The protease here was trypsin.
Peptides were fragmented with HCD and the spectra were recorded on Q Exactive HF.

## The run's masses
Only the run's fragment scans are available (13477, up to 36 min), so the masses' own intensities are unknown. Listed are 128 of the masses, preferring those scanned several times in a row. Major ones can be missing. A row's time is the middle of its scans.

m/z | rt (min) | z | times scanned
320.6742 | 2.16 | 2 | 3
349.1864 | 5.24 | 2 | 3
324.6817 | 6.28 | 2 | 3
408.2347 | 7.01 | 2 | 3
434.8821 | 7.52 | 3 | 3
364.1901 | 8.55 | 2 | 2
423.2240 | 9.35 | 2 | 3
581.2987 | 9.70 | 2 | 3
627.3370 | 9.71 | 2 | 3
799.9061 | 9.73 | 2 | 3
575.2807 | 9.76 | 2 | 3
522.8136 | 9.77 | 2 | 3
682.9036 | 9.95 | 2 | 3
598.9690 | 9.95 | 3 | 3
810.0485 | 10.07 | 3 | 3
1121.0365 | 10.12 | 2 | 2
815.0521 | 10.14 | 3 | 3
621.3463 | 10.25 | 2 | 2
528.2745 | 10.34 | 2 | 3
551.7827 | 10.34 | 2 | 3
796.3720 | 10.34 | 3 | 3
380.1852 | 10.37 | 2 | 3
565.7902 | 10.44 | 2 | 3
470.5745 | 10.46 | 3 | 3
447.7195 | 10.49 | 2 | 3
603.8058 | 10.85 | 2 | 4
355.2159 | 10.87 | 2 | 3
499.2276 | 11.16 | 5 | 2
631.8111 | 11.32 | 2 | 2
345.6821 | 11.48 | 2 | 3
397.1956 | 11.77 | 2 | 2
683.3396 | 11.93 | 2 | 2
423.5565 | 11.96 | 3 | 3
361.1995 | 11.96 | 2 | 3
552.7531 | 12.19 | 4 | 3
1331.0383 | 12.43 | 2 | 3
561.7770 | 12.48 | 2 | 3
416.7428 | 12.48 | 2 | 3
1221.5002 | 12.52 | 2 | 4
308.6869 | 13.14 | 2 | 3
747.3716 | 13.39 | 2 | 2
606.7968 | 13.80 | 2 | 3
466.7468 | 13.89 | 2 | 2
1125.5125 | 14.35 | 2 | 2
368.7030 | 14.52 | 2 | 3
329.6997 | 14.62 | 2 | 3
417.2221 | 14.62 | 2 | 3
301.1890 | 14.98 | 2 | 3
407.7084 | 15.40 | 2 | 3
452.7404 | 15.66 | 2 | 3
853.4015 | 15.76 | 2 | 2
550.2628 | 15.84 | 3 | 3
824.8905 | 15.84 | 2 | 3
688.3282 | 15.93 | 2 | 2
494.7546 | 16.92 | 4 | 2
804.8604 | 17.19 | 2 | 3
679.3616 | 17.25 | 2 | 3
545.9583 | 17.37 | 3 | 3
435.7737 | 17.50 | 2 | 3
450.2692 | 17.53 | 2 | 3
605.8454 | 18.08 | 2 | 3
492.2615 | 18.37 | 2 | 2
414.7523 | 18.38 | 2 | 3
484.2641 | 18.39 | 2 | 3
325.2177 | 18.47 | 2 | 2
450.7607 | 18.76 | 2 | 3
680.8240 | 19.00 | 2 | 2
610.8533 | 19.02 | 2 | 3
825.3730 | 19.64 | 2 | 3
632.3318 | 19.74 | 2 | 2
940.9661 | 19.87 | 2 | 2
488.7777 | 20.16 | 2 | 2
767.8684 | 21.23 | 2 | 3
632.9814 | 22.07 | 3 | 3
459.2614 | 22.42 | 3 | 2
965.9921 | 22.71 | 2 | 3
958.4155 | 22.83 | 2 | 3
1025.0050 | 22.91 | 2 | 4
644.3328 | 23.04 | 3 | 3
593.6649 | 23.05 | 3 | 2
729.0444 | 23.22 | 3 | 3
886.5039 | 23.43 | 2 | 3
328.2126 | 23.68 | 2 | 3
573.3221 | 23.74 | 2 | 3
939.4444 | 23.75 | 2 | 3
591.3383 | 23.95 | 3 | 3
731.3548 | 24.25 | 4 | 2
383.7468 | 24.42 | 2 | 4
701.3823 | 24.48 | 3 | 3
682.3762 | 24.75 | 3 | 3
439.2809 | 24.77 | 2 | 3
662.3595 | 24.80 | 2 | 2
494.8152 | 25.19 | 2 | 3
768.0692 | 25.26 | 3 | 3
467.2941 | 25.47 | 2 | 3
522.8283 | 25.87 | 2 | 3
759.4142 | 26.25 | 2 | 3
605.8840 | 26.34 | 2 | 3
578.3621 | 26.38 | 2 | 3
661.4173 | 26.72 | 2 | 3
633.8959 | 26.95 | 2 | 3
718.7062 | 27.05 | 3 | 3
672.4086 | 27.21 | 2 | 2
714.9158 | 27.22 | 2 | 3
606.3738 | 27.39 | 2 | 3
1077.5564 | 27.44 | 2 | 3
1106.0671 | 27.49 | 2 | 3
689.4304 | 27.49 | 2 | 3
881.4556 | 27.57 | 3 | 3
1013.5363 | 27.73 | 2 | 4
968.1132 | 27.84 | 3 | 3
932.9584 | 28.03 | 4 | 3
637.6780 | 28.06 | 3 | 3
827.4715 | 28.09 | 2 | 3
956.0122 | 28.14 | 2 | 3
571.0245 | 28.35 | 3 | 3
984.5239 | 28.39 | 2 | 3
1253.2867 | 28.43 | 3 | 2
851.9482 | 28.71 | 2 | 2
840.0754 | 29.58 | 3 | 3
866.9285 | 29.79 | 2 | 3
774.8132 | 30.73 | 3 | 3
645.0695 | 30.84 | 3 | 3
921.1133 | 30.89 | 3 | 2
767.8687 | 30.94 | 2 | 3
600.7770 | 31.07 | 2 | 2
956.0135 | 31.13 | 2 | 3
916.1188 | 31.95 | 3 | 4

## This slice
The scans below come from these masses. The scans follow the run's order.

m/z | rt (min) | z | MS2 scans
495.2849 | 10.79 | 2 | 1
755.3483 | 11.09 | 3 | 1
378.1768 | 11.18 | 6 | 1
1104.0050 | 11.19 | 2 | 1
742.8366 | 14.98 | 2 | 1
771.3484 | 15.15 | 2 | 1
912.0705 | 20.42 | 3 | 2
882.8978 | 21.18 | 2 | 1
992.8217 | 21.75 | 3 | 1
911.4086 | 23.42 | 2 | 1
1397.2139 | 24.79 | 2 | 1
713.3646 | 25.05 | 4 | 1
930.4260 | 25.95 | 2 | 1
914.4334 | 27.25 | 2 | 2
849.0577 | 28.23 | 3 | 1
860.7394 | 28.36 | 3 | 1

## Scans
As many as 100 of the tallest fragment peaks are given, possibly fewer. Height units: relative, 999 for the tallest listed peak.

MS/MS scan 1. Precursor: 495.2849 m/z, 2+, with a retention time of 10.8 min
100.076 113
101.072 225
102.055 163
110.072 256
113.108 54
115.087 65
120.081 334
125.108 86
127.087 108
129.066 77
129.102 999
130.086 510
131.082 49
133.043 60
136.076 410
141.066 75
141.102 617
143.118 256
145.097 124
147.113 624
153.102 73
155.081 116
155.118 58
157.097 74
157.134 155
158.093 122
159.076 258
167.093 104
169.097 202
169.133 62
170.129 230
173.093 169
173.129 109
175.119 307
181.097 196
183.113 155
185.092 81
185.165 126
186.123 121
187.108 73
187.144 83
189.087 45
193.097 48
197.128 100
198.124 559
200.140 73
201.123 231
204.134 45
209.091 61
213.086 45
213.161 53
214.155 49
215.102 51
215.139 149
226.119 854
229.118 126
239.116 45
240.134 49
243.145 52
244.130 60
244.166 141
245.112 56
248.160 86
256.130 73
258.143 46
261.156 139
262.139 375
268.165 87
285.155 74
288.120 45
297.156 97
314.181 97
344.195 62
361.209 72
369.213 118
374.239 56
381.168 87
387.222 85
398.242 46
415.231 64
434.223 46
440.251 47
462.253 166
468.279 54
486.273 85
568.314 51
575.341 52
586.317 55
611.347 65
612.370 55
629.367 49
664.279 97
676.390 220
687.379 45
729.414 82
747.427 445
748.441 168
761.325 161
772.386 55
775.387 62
Rank 1: NKATLTVDK
ID confidence: 99%
Alternatives: -
Fragment matches: 129.10 y1-H2O; 130.09 y1-NH3; 147.11 y1; 226.12 b2-NH3; 243.15 b2; 244.13 y2-H2O; 245.11 y2-NH3; 262.14 y2; 297.16 b3-NH3; 314.18 b3; 361.21 y3; 387.22 internal-ATLT; 415.23 b4; 462.25 y4; 486.27 precursor-H2O²⁺; 575.34 y5; 611.35 b6-H2O; 629.37 b6; 676.39 y6; 729.41 y7-H2O; 747.43 y7

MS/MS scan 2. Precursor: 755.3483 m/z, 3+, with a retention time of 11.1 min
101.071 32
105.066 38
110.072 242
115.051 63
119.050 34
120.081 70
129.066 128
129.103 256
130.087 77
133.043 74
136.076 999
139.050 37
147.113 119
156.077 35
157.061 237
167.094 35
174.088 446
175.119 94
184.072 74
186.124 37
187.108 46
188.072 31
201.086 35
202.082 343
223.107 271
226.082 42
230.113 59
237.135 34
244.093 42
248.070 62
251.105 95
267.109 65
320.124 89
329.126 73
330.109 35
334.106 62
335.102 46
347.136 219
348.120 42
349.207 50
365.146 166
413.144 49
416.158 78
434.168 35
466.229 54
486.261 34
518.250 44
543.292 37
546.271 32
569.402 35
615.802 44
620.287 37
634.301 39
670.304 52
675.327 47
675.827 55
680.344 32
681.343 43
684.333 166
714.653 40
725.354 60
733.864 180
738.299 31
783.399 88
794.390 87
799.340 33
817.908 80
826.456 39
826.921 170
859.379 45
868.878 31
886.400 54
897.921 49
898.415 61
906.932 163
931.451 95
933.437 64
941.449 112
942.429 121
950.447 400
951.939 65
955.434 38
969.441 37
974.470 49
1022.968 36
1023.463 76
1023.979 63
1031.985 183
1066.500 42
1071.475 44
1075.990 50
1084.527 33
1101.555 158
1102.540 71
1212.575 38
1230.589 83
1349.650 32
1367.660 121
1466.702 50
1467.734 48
Rank 1: NSYSC(+57.02)SVVHEGLHNHH(+57.02)TTK
ID confidence: 45%
Alternatives: NSYSC(+57.02)SVVHEGLHNH(+57.02)HTTK - 25%
The fragments leave the site open.
Fragment matches, taking the likeliest candidate: 110.07 H immonium; 129.10 y1-H2O; 130.09 y1-NH3; 133.04 C(cam) immonium; 136.08 Y immonium; 147.11 y1; 174.09 a2; 184.07 b2-H2O; 187.11 internal-SV; 202.08 b2; 223.11 internal-SY-CO; 237.14 internal-VH; 248.07 internal-SC(+57.02); 251.11 internal-SY; 267.11 internal-HE; 335.10 internal-SC(+57.02)S; 347.14 b3-H2O; 348.12 b3-NH3; 349.21 y3; 365.15 b3; 434.17 b4-H2O; 466.23 y7²⁺; 543.29 y4; 615.80 y10²⁺; 675.33 y11-H2O²⁺; 675.83 y11-NH3²⁺; 680.34 y5; 684.33 y11²⁺; 725.35 y12-NH3²⁺; 733.86 y12²⁺; 783.40 y13²⁺; 794.39 y6; 817.91 y14-H2O²⁺; 826.92 y14²⁺; 897.92 y15-H2O²⁺; 898.42 y15-NH3²⁺; 906.93 y15²⁺; 931.45 y7; 941.45 y16-H2O²⁺; 950.45 y16²⁺; 1022.97 y17-H2O²⁺; 1023.46 y17-NH3²⁺; 1031.99 y17²⁺; 1066.50 y18-H2O²⁺; 1084.53 y9-NH3; 1101.56 y9; 1212.58 y10-H2O; 1230.59 y10; 1349.65 y11-H2O; 1367.66 y11

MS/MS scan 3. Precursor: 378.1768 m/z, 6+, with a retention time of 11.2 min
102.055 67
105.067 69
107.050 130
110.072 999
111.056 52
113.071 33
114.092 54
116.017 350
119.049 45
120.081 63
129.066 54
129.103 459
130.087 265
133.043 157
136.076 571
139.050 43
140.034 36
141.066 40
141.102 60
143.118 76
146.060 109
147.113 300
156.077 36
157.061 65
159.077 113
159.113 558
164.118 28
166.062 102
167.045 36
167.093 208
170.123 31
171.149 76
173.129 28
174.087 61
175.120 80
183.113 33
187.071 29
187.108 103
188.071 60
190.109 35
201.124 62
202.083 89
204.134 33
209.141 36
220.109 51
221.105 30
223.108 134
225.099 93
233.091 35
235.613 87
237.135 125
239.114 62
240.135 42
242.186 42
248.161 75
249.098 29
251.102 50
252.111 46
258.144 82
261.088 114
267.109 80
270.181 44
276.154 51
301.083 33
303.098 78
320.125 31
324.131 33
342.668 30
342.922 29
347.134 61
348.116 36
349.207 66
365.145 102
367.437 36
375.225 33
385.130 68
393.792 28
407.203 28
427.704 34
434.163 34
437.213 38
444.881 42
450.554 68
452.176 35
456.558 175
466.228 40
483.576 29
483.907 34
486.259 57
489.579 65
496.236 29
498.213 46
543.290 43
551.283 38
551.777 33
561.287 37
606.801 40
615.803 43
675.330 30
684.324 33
Rank 1: NSYSC(+57.02)SVVHEGLHNHH(+57.02)TTK
ID confidence: 45%
Alternatives: NSYSC(+57.02)SVVHEGLHNH(+57.02)HTTK - 15%; NSYSC(+57.02)SVVHEGLH(+57.02)NHHTTK - 15%
The fragments leave the site open.
Fragment matches, taking the likeliest candidate: 102.06 E immonium; 110.07 H immonium; 129.10 y1-H2O; 130.09 y1-NH3; 133.04 C(cam) immonium; 136.08 Y immonium; 147.11 y1; 174.09 a2; 202.08 b2; 248.16 y2; 324.13 internal-HEG; 347.13 b3-H2O; 348.12 b3-NH3; 349.21 y3; 365.15 b3; 434.16 b4-H2O; 437.21 internal-HEGL; 452.18 b4; 456.56 y11³⁺; 466.23 y7²⁺; 489.58 y12³⁺; 543.29 y4; 551.28 y9²⁺; 606.80 y10-H2O²⁺; 615.80 y10²⁺; 675.33 y11-H2O²⁺; 684.32 y11²⁺

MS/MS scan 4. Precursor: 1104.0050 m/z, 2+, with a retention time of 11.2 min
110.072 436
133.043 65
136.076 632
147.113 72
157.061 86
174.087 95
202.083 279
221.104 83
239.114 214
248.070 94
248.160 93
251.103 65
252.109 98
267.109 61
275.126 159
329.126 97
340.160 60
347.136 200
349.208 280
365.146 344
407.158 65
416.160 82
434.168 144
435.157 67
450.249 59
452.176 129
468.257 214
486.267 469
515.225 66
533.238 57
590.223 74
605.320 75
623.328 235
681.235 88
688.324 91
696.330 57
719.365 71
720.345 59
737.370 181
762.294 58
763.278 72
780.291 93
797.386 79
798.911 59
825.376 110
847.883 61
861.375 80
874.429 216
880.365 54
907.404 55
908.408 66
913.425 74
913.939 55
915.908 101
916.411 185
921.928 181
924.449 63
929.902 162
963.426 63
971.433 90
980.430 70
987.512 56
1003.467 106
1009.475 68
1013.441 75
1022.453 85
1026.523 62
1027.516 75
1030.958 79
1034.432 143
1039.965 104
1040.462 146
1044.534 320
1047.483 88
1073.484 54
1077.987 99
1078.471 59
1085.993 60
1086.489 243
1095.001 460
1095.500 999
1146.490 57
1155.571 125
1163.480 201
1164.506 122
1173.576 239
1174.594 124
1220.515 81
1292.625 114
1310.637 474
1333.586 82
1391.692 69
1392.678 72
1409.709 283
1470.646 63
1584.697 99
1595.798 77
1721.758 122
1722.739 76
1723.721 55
Rank 1: NSYSC(+57.02)SVVHEGLHNHHTTK
ID confidence: 99%
Alternatives: -
Fragment matches: 110.07 H immonium; 133.04 C(cam) immonium; 136.08 Y immonium; 147.11 y1; 174.09 a2; 202.08 b2; 221.10 internal-HT-H2O; 239.11 internal-HT; 248.07 internal-SC(+57.02); 248.16 y2; 251.10 internal-SY; 252.11 internal-HN; 267.11 internal-HE; 275.13 internal-HH; 340.16 internal-HTT; 347.14 b3-H2O; 349.21 y3; 365.15 b3; 434.17 b4-H2O; 435.16 b4-NH3; 452.18 b4; 468.26 y4-H2O; 486.27 y4; 605.32 y5-H2O; 623.33 y5; 681.24 b6-H2O; 719.37 y6-H2O; 720.35 y6-NH3; 737.37 y6; 780.29 b7-H2O; 861.38 b15²⁺; 874.43 y7; 913.43 y16-NH3²⁺; 929.90 b16²⁺; 971.43 b17-H2O²⁺; 980.43 b17²⁺; 987.51 y8; 1003.47 y17²⁺; 1026.52 y9-H2O; 1027.52 y9-NH3; 1030.96 b18²⁺; 1034.43 b9; 1044.53 y9; 1095.00 precursor-H2O²⁺; 1095.50 precursor-NH3²⁺; 1155.57 y10-H2O; 1163.48 b10; 1173.58 y10; 1292.63 y11-H2O; 1310.64 y11; 1333.59 b12; 1391.69 y12-H2O; 1392.68 y12-NH3; 1409.71 y12; 1470.65 b13; 1584.70 b14; 1595.80 y14; 1721.76 b15

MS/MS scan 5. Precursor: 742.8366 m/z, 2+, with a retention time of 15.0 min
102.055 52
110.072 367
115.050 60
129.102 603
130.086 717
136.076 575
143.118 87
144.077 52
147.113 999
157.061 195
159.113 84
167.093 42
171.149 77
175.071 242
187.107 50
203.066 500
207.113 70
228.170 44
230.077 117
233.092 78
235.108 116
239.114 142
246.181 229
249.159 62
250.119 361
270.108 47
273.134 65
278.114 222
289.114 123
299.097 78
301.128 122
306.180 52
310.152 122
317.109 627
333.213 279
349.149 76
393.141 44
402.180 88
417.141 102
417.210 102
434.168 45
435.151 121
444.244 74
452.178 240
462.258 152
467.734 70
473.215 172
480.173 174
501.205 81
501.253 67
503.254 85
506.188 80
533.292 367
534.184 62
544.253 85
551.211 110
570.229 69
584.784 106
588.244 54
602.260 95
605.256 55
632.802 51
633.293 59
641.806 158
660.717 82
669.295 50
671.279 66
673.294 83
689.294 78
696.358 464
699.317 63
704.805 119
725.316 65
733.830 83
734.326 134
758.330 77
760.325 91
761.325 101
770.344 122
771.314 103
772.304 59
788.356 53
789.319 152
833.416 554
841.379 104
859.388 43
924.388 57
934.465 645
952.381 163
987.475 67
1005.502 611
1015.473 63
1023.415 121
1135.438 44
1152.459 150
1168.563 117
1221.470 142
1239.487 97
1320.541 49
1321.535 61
Rank 1: SDNYATHYAESVK
ID confidence: 99%
Alternatives: -
Fragment matches: 102.06 E immonium; 110.07 H immonium; 129.10 y1-H2O; 130.09 y1-NH3; 136.08 Y immonium; 147.11 y1; 159.11 internal-SV-CO; 175.07 a2; 187.11 internal-SV; 203.07 b2; 207.11 internal-YA-CO; 228.17 y2-H2O; 230.08 internal-DN; 235.11 internal-YA; 239.11 internal-TH; 246.18 y2; 250.12 internal-NY-CO; 273.13 internal-HY-CO; 278.11 internal-NY; 289.11 a3; 299.10 b3-H2O; 301.13 internal-HY; 310.15 internal-ATH; 317.11 b3; 333.21 y3; 349.15 internal-NYA; 393.14 internal-DNY; 402.18 internal-THY; 417.21 y7²⁺; 444.24 y4-H2O; 452.18 a4; 462.26 y4; 467.73 y8²⁺; 473.22 internal-YATH; 480.17 b4; 501.21 internal-HYAE; 503.25 y9²⁺; 533.29 y5; 534.18 b5-NH3; 551.21 b5; 584.78 y10²⁺; 632.80 y11-H2O²⁺; 633.29 y11-NH3²⁺; 641.81 y11²⁺; 696.36 y6; 699.32 y12²⁺; 733.83 precursor-H2O²⁺; 734.33 precursor-NH3²⁺; 761.33 a7; 789.32 b7; 833.42 y7; 924.39 a8; 934.47 y8; 952.38 b8; 1005.50 y9; 1023.42 b9; 1135.44 b10-NH3; 1152.46 b10; 1168.56 y10; 1221.47 b11-H2O; 1239.49 b11; 1320.54 b12-H2O; 1321.54 b12-NH3

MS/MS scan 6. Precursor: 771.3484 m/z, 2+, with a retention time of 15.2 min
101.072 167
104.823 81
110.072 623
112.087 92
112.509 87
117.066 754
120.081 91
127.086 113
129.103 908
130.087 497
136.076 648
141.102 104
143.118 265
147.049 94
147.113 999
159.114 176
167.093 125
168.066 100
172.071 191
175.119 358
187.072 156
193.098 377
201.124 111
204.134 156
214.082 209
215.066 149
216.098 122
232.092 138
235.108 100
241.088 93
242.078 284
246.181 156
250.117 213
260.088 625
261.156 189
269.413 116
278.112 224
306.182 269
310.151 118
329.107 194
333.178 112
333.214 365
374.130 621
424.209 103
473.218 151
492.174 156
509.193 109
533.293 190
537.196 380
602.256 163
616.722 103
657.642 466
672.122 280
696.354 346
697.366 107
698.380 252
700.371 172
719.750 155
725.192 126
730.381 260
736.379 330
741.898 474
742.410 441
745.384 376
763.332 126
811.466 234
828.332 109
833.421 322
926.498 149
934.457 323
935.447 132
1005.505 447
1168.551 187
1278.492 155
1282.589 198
Relative to scan 5, this peptide measures about 57.02 Da heavier. Recurring here: scan 5's y2, y3, y5, y6, y7, y8, y9 and y10. Moved by the same mass: that scan's b2 to 260.09, b3 to 374.13, b4 to 537.20.
Rank 1: (+57.02)-SDNYATHYAESVK
ID confidence: 75%
Alternatives: -
Fragment matches: 110.07 H immonium; 117.07 a1; 129.10 y1-H2O; 130.09 y1-NH3; 136.08 Y immonium; 147.11 y1; 232.09 a2; 235.11 internal-YA; 242.08 b2-H2O; 246.18 y2; 250.12 internal-NY-CO; 260.09 b2; 278.11 internal-NY; 310.15 internal-ATH; 333.21 y3; 374.13 b3; 473.22 internal-YATH; 533.29 y5; 537.20 b4; 696.35 y6; 828.33 b7-H2O; 833.42 y7; 934.46 y8; 1005.51 y9; 1168.55 y10; 1278.49 b11-H2O; 1282.59 y11

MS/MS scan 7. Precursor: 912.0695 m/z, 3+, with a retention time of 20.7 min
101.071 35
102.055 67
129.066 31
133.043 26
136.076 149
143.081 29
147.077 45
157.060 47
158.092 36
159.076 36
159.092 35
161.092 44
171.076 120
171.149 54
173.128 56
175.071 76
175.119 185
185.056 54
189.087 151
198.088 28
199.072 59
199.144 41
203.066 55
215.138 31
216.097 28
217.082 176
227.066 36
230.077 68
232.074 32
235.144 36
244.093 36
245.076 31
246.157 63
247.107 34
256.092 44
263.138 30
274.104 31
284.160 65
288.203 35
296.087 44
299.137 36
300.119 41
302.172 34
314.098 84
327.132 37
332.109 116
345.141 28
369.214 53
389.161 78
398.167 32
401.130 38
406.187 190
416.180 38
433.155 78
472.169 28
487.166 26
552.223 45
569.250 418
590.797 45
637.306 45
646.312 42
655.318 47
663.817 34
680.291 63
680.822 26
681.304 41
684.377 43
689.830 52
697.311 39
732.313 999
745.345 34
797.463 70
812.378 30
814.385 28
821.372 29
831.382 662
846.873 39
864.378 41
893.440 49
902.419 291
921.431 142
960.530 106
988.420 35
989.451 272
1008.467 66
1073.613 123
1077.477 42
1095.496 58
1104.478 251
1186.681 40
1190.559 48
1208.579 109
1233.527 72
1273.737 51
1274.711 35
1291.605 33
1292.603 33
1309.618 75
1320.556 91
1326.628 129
Rank 1: SSSTAYMELRSLTSDDSAVYYC(+57.02)AR at M+1
ID confidence: 90%
Alternatives: -
Fragment matches: 102.06 E immonium; 133.04 C(cam) immonium; 136.08 Y immonium; 147.08 a2; 157.06 b2-H2O; 158.09 y1-NH3; 159.08 internal-SA; 161.09 internal-ST-CO; 171.08 internal-ST-H2O; 175.07 b2; 175.12 y1; 185.06 internal-SD-H2O; 189.09 internal-ST; 203.07 internal-SD; 215.14 internal-LT; 232.07 internal-C(+57.02)A; 235.14 internal-VY-CO; 244.09 b3-H2O; 246.16 y2; 256.09 internal-DSA-H2O; 263.14 internal-VY; 274.10 internal-DSA; 284.16 internal-SLT-H2O; 299.14 internal-YY-CO; 302.17 internal-SLT; 327.13 internal-YY; 345.14 b4-H2O; 389.16 y3-NH3; 406.19 y3; 416.18 b5-H2O; 487.17 internal-YYC(+57.02); 552.22 y4-NH3; 569.25 y4; 663.82 b12²⁺; 732.31 y5; 831.38 y6; 864.38 b16-NH3²⁺; 902.42 y7; 989.45 y8; 1104.48 y9; 1309.62 b12-NH3; 1326.63 b12

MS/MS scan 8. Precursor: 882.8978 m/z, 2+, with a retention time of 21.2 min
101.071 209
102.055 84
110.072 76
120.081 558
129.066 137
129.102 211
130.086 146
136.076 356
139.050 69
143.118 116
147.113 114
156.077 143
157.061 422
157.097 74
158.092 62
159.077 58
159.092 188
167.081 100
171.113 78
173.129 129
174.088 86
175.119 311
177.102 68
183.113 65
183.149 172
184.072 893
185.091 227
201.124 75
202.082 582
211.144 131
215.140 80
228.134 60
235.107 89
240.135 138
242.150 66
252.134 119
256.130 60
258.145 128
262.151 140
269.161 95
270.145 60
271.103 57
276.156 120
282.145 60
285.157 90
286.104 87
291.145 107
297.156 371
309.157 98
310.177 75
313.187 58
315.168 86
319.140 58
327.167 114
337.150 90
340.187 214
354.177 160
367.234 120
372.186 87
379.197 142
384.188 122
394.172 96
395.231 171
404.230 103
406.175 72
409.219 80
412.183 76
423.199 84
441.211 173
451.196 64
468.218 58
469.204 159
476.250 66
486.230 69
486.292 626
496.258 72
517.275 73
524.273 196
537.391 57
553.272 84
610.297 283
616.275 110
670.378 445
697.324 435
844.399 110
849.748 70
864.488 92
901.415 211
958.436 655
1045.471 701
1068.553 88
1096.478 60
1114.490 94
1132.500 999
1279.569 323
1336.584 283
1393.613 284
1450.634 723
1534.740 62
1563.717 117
Rank 1: GSIGGGFSSGGGFSGGSFSR
ID confidence: 95%
Alternatives: -
Fragment matches: 120.08 F immonium; 158.09 y1-NH3; 175.12 y1; 184.07 internal-SGG-H2O; 202.08 internal-SGG; 228.13 internal-IGG; 240.14 b3-H2O; 258.15 b3; 262.15 y2; 285.16 internal-IGGG; 297.16 b4-H2O; 315.17 b4; 319.14 internal-GGGF; 354.18 b5-H2O; 372.19 b5; 409.22 y3; 553.27 y5; 610.30 y6; 697.32 y7; 844.40 y8; 901.42 y9; 958.44 y10; 1336.58 y14; 1393.61 y15; 1450.63 y16

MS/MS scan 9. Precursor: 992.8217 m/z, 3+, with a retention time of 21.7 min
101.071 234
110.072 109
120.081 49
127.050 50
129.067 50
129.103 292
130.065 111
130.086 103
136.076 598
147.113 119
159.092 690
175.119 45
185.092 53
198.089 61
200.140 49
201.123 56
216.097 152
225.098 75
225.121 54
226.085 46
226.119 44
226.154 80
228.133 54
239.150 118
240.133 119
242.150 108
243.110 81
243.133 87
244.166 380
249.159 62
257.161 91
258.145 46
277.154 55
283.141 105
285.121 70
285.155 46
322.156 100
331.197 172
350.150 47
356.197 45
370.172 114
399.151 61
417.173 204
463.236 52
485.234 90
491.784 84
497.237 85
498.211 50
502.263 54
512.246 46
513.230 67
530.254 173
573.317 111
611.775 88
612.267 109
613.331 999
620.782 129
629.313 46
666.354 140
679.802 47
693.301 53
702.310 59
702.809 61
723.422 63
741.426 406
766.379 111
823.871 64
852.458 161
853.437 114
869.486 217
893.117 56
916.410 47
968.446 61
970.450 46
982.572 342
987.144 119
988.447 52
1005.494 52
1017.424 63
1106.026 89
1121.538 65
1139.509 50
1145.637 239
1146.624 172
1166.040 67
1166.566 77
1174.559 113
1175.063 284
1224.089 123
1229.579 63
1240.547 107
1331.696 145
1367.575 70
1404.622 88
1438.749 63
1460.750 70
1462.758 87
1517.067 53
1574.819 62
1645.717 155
Rank 1: SSQSIVHS(+27.99)NGNTYLEWYLQKPGQSPK
ID confidence: 70%
Alternatives: -
Fragment matches: 101.07 Q immonium; 110.07 H immonium; 129.10 y1-H2O; 130.09 y1-NH3; 136.08 Y immonium; 147.11 y1; 159.09 W immonium; 185.09 internal-SP; 198.09 internal-SQ-H2O; 201.12 internal-SI; 216.10 internal-SQ; 225.12 internal-LE-H2O; 226.15 y2-H2O; 242.15 internal-LQ; 243.13 internal-LE; 244.17 y2; 249.16 internal-YL-CO; 257.16 internal-QK; 277.15 internal-YL; 283.14 internal-PGQ; 285.12 b3-H2O; 322.16 internal-WY-CO; 331.20 y3; 350.15 internal-WY; 370.17 internal-PGQS; 463.24 internal-WYL; 485.23 b5-H2O; 491.78 y9²⁺; 513.23 b10²⁺; 573.32 y10²⁺; 611.78 b12-H2O²⁺; 612.27 b12-NH3²⁺; 613.33 y6; 620.78 b12²⁺; 666.35 y11²⁺; 693.30 b13-H2O²⁺; 702.31 b13²⁺; 702.81 b13²⁺ iso1; 723.42 y7-H2O; 741.43 y7; 852.46 y8-NH3; 869.49 y8; 916.41 b16²⁺; 968.45 b9; 982.57 y9; 987.14 precursor-NH3³⁺; 1139.51 b11; 1145.64 y10; 1240.55 b12; 1331.70 y11; 1460.75 y12; 1645.72 b15

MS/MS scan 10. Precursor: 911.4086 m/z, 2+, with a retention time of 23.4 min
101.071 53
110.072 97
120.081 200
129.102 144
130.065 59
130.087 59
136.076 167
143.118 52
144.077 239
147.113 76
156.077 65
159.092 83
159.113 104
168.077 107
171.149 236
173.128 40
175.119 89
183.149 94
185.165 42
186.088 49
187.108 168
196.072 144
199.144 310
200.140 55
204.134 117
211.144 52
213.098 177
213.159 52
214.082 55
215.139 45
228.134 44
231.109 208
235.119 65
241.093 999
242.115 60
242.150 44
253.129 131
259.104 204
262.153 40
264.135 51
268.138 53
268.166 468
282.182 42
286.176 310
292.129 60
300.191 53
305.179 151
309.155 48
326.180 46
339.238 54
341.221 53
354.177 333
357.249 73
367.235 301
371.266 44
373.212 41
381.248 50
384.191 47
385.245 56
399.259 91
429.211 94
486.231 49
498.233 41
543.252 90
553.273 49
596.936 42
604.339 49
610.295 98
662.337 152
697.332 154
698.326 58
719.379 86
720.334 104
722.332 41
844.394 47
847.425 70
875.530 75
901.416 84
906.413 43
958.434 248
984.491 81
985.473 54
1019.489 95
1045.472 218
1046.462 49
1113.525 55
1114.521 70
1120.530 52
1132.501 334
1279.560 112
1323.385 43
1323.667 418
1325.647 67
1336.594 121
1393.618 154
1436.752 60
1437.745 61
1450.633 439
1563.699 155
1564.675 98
Rank 1: (+57.02)-GSGIGGFSSGGGFSGGSFSR
ID confidence: 40%
Alternatives: (+57.02)-GSIGGGFSSGGGFSGGSFSR - 30%
The order of two neighbouring residues is in doubt.
Fragment matches, taking the likeliest candidate: 120.08 F immonium; 175.12 y1; 228.13 internal-GIG; 231.11 a3; 241.09 b3-H2O; 259.10 b3; 262.15 y2; 292.13 internal-GFS; 354.18 b4-H2O; 429.21 b5; 486.23 b6; 553.27 y5; 610.30 y6; 697.33 y7; 720.33 b8; 844.39 y8; 901.42 y9; 958.43 y10; 1336.59 y14; 1393.62 y15; 1450.63 y16

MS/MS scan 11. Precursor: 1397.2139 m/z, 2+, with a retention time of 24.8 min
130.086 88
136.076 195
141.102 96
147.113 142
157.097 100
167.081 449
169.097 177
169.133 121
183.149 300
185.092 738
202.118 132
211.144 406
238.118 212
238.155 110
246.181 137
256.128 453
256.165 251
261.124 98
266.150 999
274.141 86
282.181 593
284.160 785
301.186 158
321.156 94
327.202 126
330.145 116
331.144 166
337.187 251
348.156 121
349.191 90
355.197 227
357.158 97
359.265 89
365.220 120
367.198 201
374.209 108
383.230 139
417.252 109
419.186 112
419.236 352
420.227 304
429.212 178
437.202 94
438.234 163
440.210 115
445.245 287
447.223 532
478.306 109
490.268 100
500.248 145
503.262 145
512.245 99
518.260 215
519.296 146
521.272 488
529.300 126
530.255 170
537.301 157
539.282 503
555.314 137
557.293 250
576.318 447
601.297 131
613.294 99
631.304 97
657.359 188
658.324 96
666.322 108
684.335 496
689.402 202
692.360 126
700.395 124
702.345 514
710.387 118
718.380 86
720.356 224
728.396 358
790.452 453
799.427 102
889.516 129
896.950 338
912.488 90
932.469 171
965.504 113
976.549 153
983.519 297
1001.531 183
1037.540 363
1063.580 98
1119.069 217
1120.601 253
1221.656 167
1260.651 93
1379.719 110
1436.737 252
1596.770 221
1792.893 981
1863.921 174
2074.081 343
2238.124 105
Rank 1: TTAPSVYPLAPVC(+57.02)GGTTGSSVTLGC(+57.02)LVK
ID confidence: 99%
Alternatives: -
Fragment matches: 130.09 y1-NH3; 136.08 Y immonium; 141.10 internal-AP-CO; 147.11 y1; 169.10 internal-AP; 183.15 internal-PL-CO; 185.09 b2-H2O; 211.14 internal-PL; 246.18 y2; 256.13 b3-H2O; 261.12 internal-YP; 266.15 internal-PSV-H2O; 274.14 b3; 282.18 internal-PLA; 284.16 internal-PSV; 331.14 internal-LGC(+57.02); 355.20 internal-APSV; 357.16 internal-PVC(+57.02); 359.27 y3; 374.21 internal-YPL; 440.21 b5-H2O; 445.25 internal-YPLA; 447.22 internal-PSVY; 519.30 y4; 529.30 a6; 539.28 b6-H2O; 557.29 b6; 576.32 y5; 657.36 internal-PSVYPL; 689.40 y6; 692.36 a7; 702.35 b7-H2O; 720.36 b7; 790.45 y7; 889.52 y8; 896.95 y18²⁺; 912.49 b9-H2O; 932.47 y19²⁺; 976.55 y9; 983.52 b10-H2O; 1001.53 b10; 1037.54 y21²⁺; 1063.58 y10; 1119.07 y22²⁺; 1120.60 y11; 1221.66 y12; 1260.65 y25²⁺; 1379.72 y14; 1436.74 y15; 1596.77 y16; 1792.89 y18; 1863.92 y19; 2074.08 y21

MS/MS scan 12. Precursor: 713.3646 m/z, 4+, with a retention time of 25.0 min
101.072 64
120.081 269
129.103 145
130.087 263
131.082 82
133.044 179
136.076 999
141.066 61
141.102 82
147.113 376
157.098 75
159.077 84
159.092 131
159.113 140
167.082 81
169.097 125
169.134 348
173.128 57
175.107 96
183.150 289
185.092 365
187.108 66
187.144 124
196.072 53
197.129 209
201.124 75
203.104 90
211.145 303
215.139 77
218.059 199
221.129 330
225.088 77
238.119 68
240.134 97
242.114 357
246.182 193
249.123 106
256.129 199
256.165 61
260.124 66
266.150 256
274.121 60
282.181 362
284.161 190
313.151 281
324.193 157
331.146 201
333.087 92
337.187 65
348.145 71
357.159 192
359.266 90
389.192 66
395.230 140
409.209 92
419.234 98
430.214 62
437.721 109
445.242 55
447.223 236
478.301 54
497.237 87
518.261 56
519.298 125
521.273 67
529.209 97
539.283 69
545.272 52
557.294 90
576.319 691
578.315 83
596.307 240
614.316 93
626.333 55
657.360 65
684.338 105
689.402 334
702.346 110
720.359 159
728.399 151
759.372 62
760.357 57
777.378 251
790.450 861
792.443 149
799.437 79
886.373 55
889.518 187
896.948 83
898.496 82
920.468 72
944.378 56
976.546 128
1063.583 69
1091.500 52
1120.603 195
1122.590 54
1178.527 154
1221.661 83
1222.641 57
Against scan 11, the neutral mass is about 57.02 Da heavier. The peaks in common include that scan's y6, y7, y8, y9, y10, y11, y12 and y18²⁺. Moved by the same mass: that scan's b6 to 614.32, b7 to 777.38.
Rank 1: (+57.02)-TTAPSVYPLAPVC(+57.02)GGTTGSSVTLGC(+57.02)LVK
ID confidence: 80%
Alternatives: -
Fragment matches: 129.10 y1-H2O; 130.09 y1-NH3; 131.08 a1; 133.04 C(cam) immonium; 136.08 Y immonium; 141.10 internal-AP-CO; 147.11 y1; 157.10 internal-PS-CO; 159.08 b1; 159.11 internal-SV-CO; 167.08 internal-PS-H2O; 169.10 internal-AP; 169.13 internal-PV-CO; 173.13 internal-VT-CO; 175.11 internal-TT-CO; 183.15 internal-PL-CO; 185.09 internal-PS; 187.11 internal-SV; 187.14 internal-TL-CO; 197.13 internal-PV; 201.12 internal-VT; 203.10 internal-TT; 211.15 internal-PL; 215.14 internal-TL; 218.06 internal-C(+57.02)G; 238.12 internal-APS-H2O; 242.11 b2-H2O; 246.18 y2; 256.13 internal-APS; 260.12 b2; 266.15 internal-PSV-H2O; 274.12 internal-C(+57.02)L; 282.18 internal-PLA; 284.16 internal-PSV; 313.15 b3-H2O; 331.15 internal-LGC(+57.02); 357.16 internal-PVC(+57.02); 359.27 y3; 430.21 internal-GC(+57.02)LV; 445.24 internal-YPLA; 447.22 internal-PSVY; 478.30 internal-PLAPV; 497.24 b5-H2O; 519.30 y4; 576.32 y5; 596.31 b6-H2O; 614.32 b6; 657.36 internal-PSVYPL; 689.40 y6; 759.37 b7-H2O; 777.38 b7; 790.45 y7; 889.52 y8; 896.95 y18²⁺; 976.55 y9; 1063.58 y10; 1120.60 y11; 1221.66 y12

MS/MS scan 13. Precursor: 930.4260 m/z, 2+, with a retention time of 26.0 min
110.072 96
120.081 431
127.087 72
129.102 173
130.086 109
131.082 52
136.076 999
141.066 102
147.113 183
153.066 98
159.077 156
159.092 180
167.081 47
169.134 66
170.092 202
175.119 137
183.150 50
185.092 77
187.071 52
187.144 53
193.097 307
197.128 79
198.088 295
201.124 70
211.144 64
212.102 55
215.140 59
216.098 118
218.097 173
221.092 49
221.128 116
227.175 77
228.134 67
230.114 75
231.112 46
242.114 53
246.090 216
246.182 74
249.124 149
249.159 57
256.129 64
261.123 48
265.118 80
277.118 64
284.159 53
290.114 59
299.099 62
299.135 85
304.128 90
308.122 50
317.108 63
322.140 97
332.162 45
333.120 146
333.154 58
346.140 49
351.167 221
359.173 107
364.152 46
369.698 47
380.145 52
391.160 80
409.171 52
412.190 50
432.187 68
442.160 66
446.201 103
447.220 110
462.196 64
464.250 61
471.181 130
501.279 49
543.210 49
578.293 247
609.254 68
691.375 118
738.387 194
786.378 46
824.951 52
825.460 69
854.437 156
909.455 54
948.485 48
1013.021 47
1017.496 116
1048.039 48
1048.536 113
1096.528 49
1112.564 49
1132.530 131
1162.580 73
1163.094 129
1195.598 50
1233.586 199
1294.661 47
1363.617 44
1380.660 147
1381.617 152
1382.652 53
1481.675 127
Rank 1: ASGYTFTDYYINW(+31.99)VK
ID confidence: 90%
Alternatives: -
Fragment matches: 120.08 F immonium; 129.10 y1-H2O; 130.09 y1-NH3; 131.08 a2; 136.08 Y immonium; 141.07 b2-H2O; 147.11 y1; 159.08 b2; 159.09 W immonium; 198.09 b3-H2O; 216.10 b3; 246.18 y2; 290.11 internal-SGY-H2O; 304.13 internal-GYT-H2O; 308.12 internal-SGY; 322.14 internal-GYT; 346.14 internal-FTD-H2O; 364.15 internal-FTD; 380.15 internal-TDY; 409.17 internal-SGYT; 432.19 internal-NW(+31.99)V; 442.16 internal-DYY; 446.20 internal-INW(+31.99); 447.22 y3-NH3; 462.20 b5-H2O; 464.25 y3; 543.21 internal-TDYY; 578.29 y4; 691.38 y5; 854.44 y6; 1017.50 y7; 1132.53 y8; 1233.59 y9; 1363.62 y10-NH3; 1380.66 y10; 1481.68 y11

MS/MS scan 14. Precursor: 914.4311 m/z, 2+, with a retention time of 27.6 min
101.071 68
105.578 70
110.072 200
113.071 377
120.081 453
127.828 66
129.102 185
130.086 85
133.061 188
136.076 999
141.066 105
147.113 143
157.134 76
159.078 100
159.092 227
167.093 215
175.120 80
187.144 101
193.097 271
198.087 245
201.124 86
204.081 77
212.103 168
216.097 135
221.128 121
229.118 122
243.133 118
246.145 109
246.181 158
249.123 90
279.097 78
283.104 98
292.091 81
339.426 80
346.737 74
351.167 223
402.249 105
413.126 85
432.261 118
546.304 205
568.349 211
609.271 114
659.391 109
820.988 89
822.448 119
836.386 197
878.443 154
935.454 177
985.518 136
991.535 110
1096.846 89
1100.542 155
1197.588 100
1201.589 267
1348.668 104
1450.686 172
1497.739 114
Against scan 13, this peptide measures about 31.99 Da lighter. Shared peaks include scan 13's b2, b3, y1 and y2. Shifted by that mass: that scan's y3 to 432.26, y4 to 546.30, y5 to 659.39, y6 to 822.45, y7 to 985.52.
Rank 1: ASGYTFTDYYINWVK
ID confidence: 99%
Alternatives: -
Fragment matches: 120.08 F immonium; 129.10 y1-H2O; 130.09 y1-NH3; 136.08 Y immonium; 141.07 b2-H2O; 147.11 y1; 159.08 b2; 159.09 W immonium; 198.09 b3-H2O; 216.10 b3; 221.13 internal-TF-CO; 246.18 y2; 249.12 internal-TF; 279.10 internal-DY; 432.26 y3; 546.30 y4; 609.27 b6-H2O; 659.39 y5; 822.45 y6; 985.52 y7; 1100.54 y8; 1201.59 y9; 1348.67 y10

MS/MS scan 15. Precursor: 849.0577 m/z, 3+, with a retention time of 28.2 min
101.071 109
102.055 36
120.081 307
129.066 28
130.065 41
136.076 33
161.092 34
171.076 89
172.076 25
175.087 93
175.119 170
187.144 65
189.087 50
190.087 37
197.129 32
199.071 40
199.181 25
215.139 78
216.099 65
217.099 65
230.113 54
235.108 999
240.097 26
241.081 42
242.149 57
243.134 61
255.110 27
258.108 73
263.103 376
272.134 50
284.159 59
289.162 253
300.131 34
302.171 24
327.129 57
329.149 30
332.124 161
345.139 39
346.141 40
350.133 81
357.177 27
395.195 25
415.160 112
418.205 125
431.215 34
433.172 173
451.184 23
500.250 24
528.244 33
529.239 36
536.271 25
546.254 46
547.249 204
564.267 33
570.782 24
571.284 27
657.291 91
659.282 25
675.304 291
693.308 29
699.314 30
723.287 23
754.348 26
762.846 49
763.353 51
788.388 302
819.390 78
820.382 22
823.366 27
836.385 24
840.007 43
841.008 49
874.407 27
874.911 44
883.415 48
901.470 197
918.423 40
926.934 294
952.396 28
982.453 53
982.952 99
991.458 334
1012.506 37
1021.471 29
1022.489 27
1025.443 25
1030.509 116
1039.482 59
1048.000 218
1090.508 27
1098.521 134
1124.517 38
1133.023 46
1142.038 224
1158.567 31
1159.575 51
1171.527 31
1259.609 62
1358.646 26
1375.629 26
Rank 1: DFSTLESQLQDTQELLQEENR plus a sodium ion in place of a proton (+21.982 Da), site not determined
ID confidence: 90%
Alternatives: -
Fragment matches: 101.07 Q immonium; 102.06 E immonium; 120.08 F immonium; 161.09 internal-ST-CO; 171.08 internal-ST-H2O; 175.12 y1; 187.14 internal-TL-CO; 189.09 internal-ST; 197.13 internal-TL-H2O; 215.14 internal-TL; 216.10 internal-SQ; 230.11 internal-TQ; 235.11 a2; 240.10 internal-QE-H2O; 242.15 internal-QL; 243.13 internal-LE; 258.11 internal-QE; 263.10 b2; 272.13 y2-NH3; 284.16 internal-STL-H2O; 289.16 y2; 302.17 internal-STL; 327.13 internal-ESQ-H2O; 329.15 y5-H2O²⁺; 332.12 b3-H2O; 345.14 internal-ESQ; 350.13 b3; 418.21 y3; 431.22 internal-STLE; 433.17 b4-H2O; 451.18 b4; 529.24 y4-H2O; 536.27 a5; 546.25 b5-H2O; 547.25 y4; 564.27 b5; 570.78 y9-H2O²⁺; 571.28 y9-NH3²⁺; 657.29 y5-H2O; 675.30 y5; 693.31 b6; 762.85 y12²⁺; 763.35 y12²⁺ iso1; 788.39 y6; 819.39 y13²⁺; 874.41 y14-H2O²⁺; 874.91 y14-NH3²⁺; 883.42 y14²⁺; 901.47 y7; 918.42 y15-NH3²⁺; 926.93 y15²⁺; 982.45 y16-H2O²⁺; 982.95 y16-NH3²⁺; 991.46 y16²⁺; 1012.51 y8-H2O; 1021.47 b9; 1030.51 y8; 1039.48 y17-NH3²⁺; 1048.00 y17²⁺; 1098.52 y18²⁺; 1133.02 y19-H2O²⁺; 1142.04 y19²⁺; 1158.57 y9; 1259.61 y10

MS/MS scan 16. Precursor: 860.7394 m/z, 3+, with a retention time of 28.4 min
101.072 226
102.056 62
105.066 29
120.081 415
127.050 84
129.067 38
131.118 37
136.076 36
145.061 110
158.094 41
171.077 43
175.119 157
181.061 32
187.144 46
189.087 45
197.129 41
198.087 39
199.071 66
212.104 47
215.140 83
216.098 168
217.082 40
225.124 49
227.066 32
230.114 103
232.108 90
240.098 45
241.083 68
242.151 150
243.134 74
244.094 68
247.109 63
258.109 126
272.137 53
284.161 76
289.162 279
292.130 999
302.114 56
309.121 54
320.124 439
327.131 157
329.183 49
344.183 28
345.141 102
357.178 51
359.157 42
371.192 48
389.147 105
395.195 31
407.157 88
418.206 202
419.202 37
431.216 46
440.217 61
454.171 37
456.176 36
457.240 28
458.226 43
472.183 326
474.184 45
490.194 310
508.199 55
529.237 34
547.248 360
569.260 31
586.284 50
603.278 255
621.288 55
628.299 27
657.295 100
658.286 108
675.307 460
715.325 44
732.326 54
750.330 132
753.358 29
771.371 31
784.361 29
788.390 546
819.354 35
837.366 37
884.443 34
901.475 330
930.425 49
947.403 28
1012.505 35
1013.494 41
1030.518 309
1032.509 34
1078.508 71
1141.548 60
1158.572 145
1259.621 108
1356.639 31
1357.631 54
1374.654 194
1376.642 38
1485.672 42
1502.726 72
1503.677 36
Compared with scan 15, the neutral mass is about 35.05 Da heavier. Shared peaks include that scan's y3, y4, y5, y6, y7, y8, y9 and y10.
Rank 1: (+57.02)-DFSTLESQLQDTQELLQEENR
ID confidence: 65%
Alternatives: D(+57.02)FSTLESQLQDTQELLQEENR - 5%
The fragments leave the site open.
Fragment matches, taking the likeliest candidate: 101.07 Q immonium; 102.06 E immonium; 120.08 F immonium; 145.06 a1; 158.09 y1-NH3; 171.08 internal-ST-H2O; 175.12 y1; 187.14 internal-TL-CO; 189.09 internal-ST; 197.13 internal-TL-H2O; 198.09 internal-SQ-H2O; 199.07 internal-ES-H2O; 212.10 internal-TQ-H2O; 215.14 internal-TL; 216.10 internal-SQ; 217.08 internal-ES; 225.12 internal-LE-H2O; 230.11 internal-TQ; 240.10 internal-QE-H2O; 242.15 internal-QL; 243.13 internal-LE; 244.09 internal-QD; 258.11 internal-QE; 272.14 y2-NH3; 289.16 y2; 292.13 a2; 302.11 b2-H2O; 320.12 b2; 327.13 internal-ESQ-H2O; 329.18 internal-SQL; 344.18 internal-TLE; 345.14 internal-ESQ; 357.18 internal-LQD; 359.16 internal-TQE; 371.19 internal-QEL; 389.15 b3-H2O; 407.16 b3; 418.21 y3; 431.22 internal-STLE; 457.24 internal-SQLQ; 458.23 internal-LESQ; 474.18 internal-DTQE; 490.19 b4-H2O; 529.24 y4-H2O; 547.25 y4; 603.28 b5-H2O; 621.29 b5; 657.30 y5-H2O; 658.29 y5-NH3; 675.31 y5; 732.33 b6-H2O; 750.33 b6; 771.37 y6-NH3; 788.39 y6; 819.35 b7-H2O; 837.37 b7; 884.44 y7-NH3; 901.48 y7; 947.40 b8-H2O; 1012.51 y8-H2O; 1013.49 y8-NH3; 1030.52 y8; 1078.51 b9; 1141.55 y9-NH3; 1158.57 y9; 1259.62 y10; 1356.64 y11-H2O; 1357.63 y11-NH3; 1374.65 y11; 1485.67 y12-NH3

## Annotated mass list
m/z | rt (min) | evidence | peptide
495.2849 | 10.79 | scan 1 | NKATLTVDK
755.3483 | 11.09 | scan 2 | NSYSC(+57.02)SVVHEGLHNHH(+57.02)TTK (only a guess)
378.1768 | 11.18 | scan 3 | NSYSC(+57.02)SVVHEGLHNHH(+57.02)TTK (only a guess)
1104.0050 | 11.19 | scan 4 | NSYSC(+57.02)SVVHEGLHNHHTTK
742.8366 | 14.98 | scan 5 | SDNYATHYAESVK
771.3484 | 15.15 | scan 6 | (+57.02)-SDNYATHYAESVK (uncertain)
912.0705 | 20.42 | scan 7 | SSSTAYMELRSLTSDDSAVYYC(+57.02)AR at M+1
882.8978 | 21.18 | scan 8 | GSIGGGFSSGGGFSGGSFSR
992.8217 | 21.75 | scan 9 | SSQSIVHS(+27.99)NGNTYLEWYLQKPGQSPK (uncertain)
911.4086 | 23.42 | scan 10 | (+57.02)-GSGIGGFSSGGGFSGGSFSR (only a guess)
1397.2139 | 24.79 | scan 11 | TTAPSVYPLAPVC(+57.02)GGTTGSSVTLGC(+57.02)LVK
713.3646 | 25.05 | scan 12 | (+57.02)-TTAPSVYPLAPVC(+57.02)GGTTGSSVTLGC(+57.02)LVK (uncertain)
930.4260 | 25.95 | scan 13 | ASGYTFTDYYINW(+31.99)VK
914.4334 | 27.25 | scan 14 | ASGYTFTDYYINWVK
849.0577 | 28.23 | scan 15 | DFSTLESQLQDTQELLQEENR with a sodium ion in place of a proton (+21.982 Da); the site is not settled
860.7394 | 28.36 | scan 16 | (+57.02)-DFSTLESQLQDTQELLQEENR (uncertain)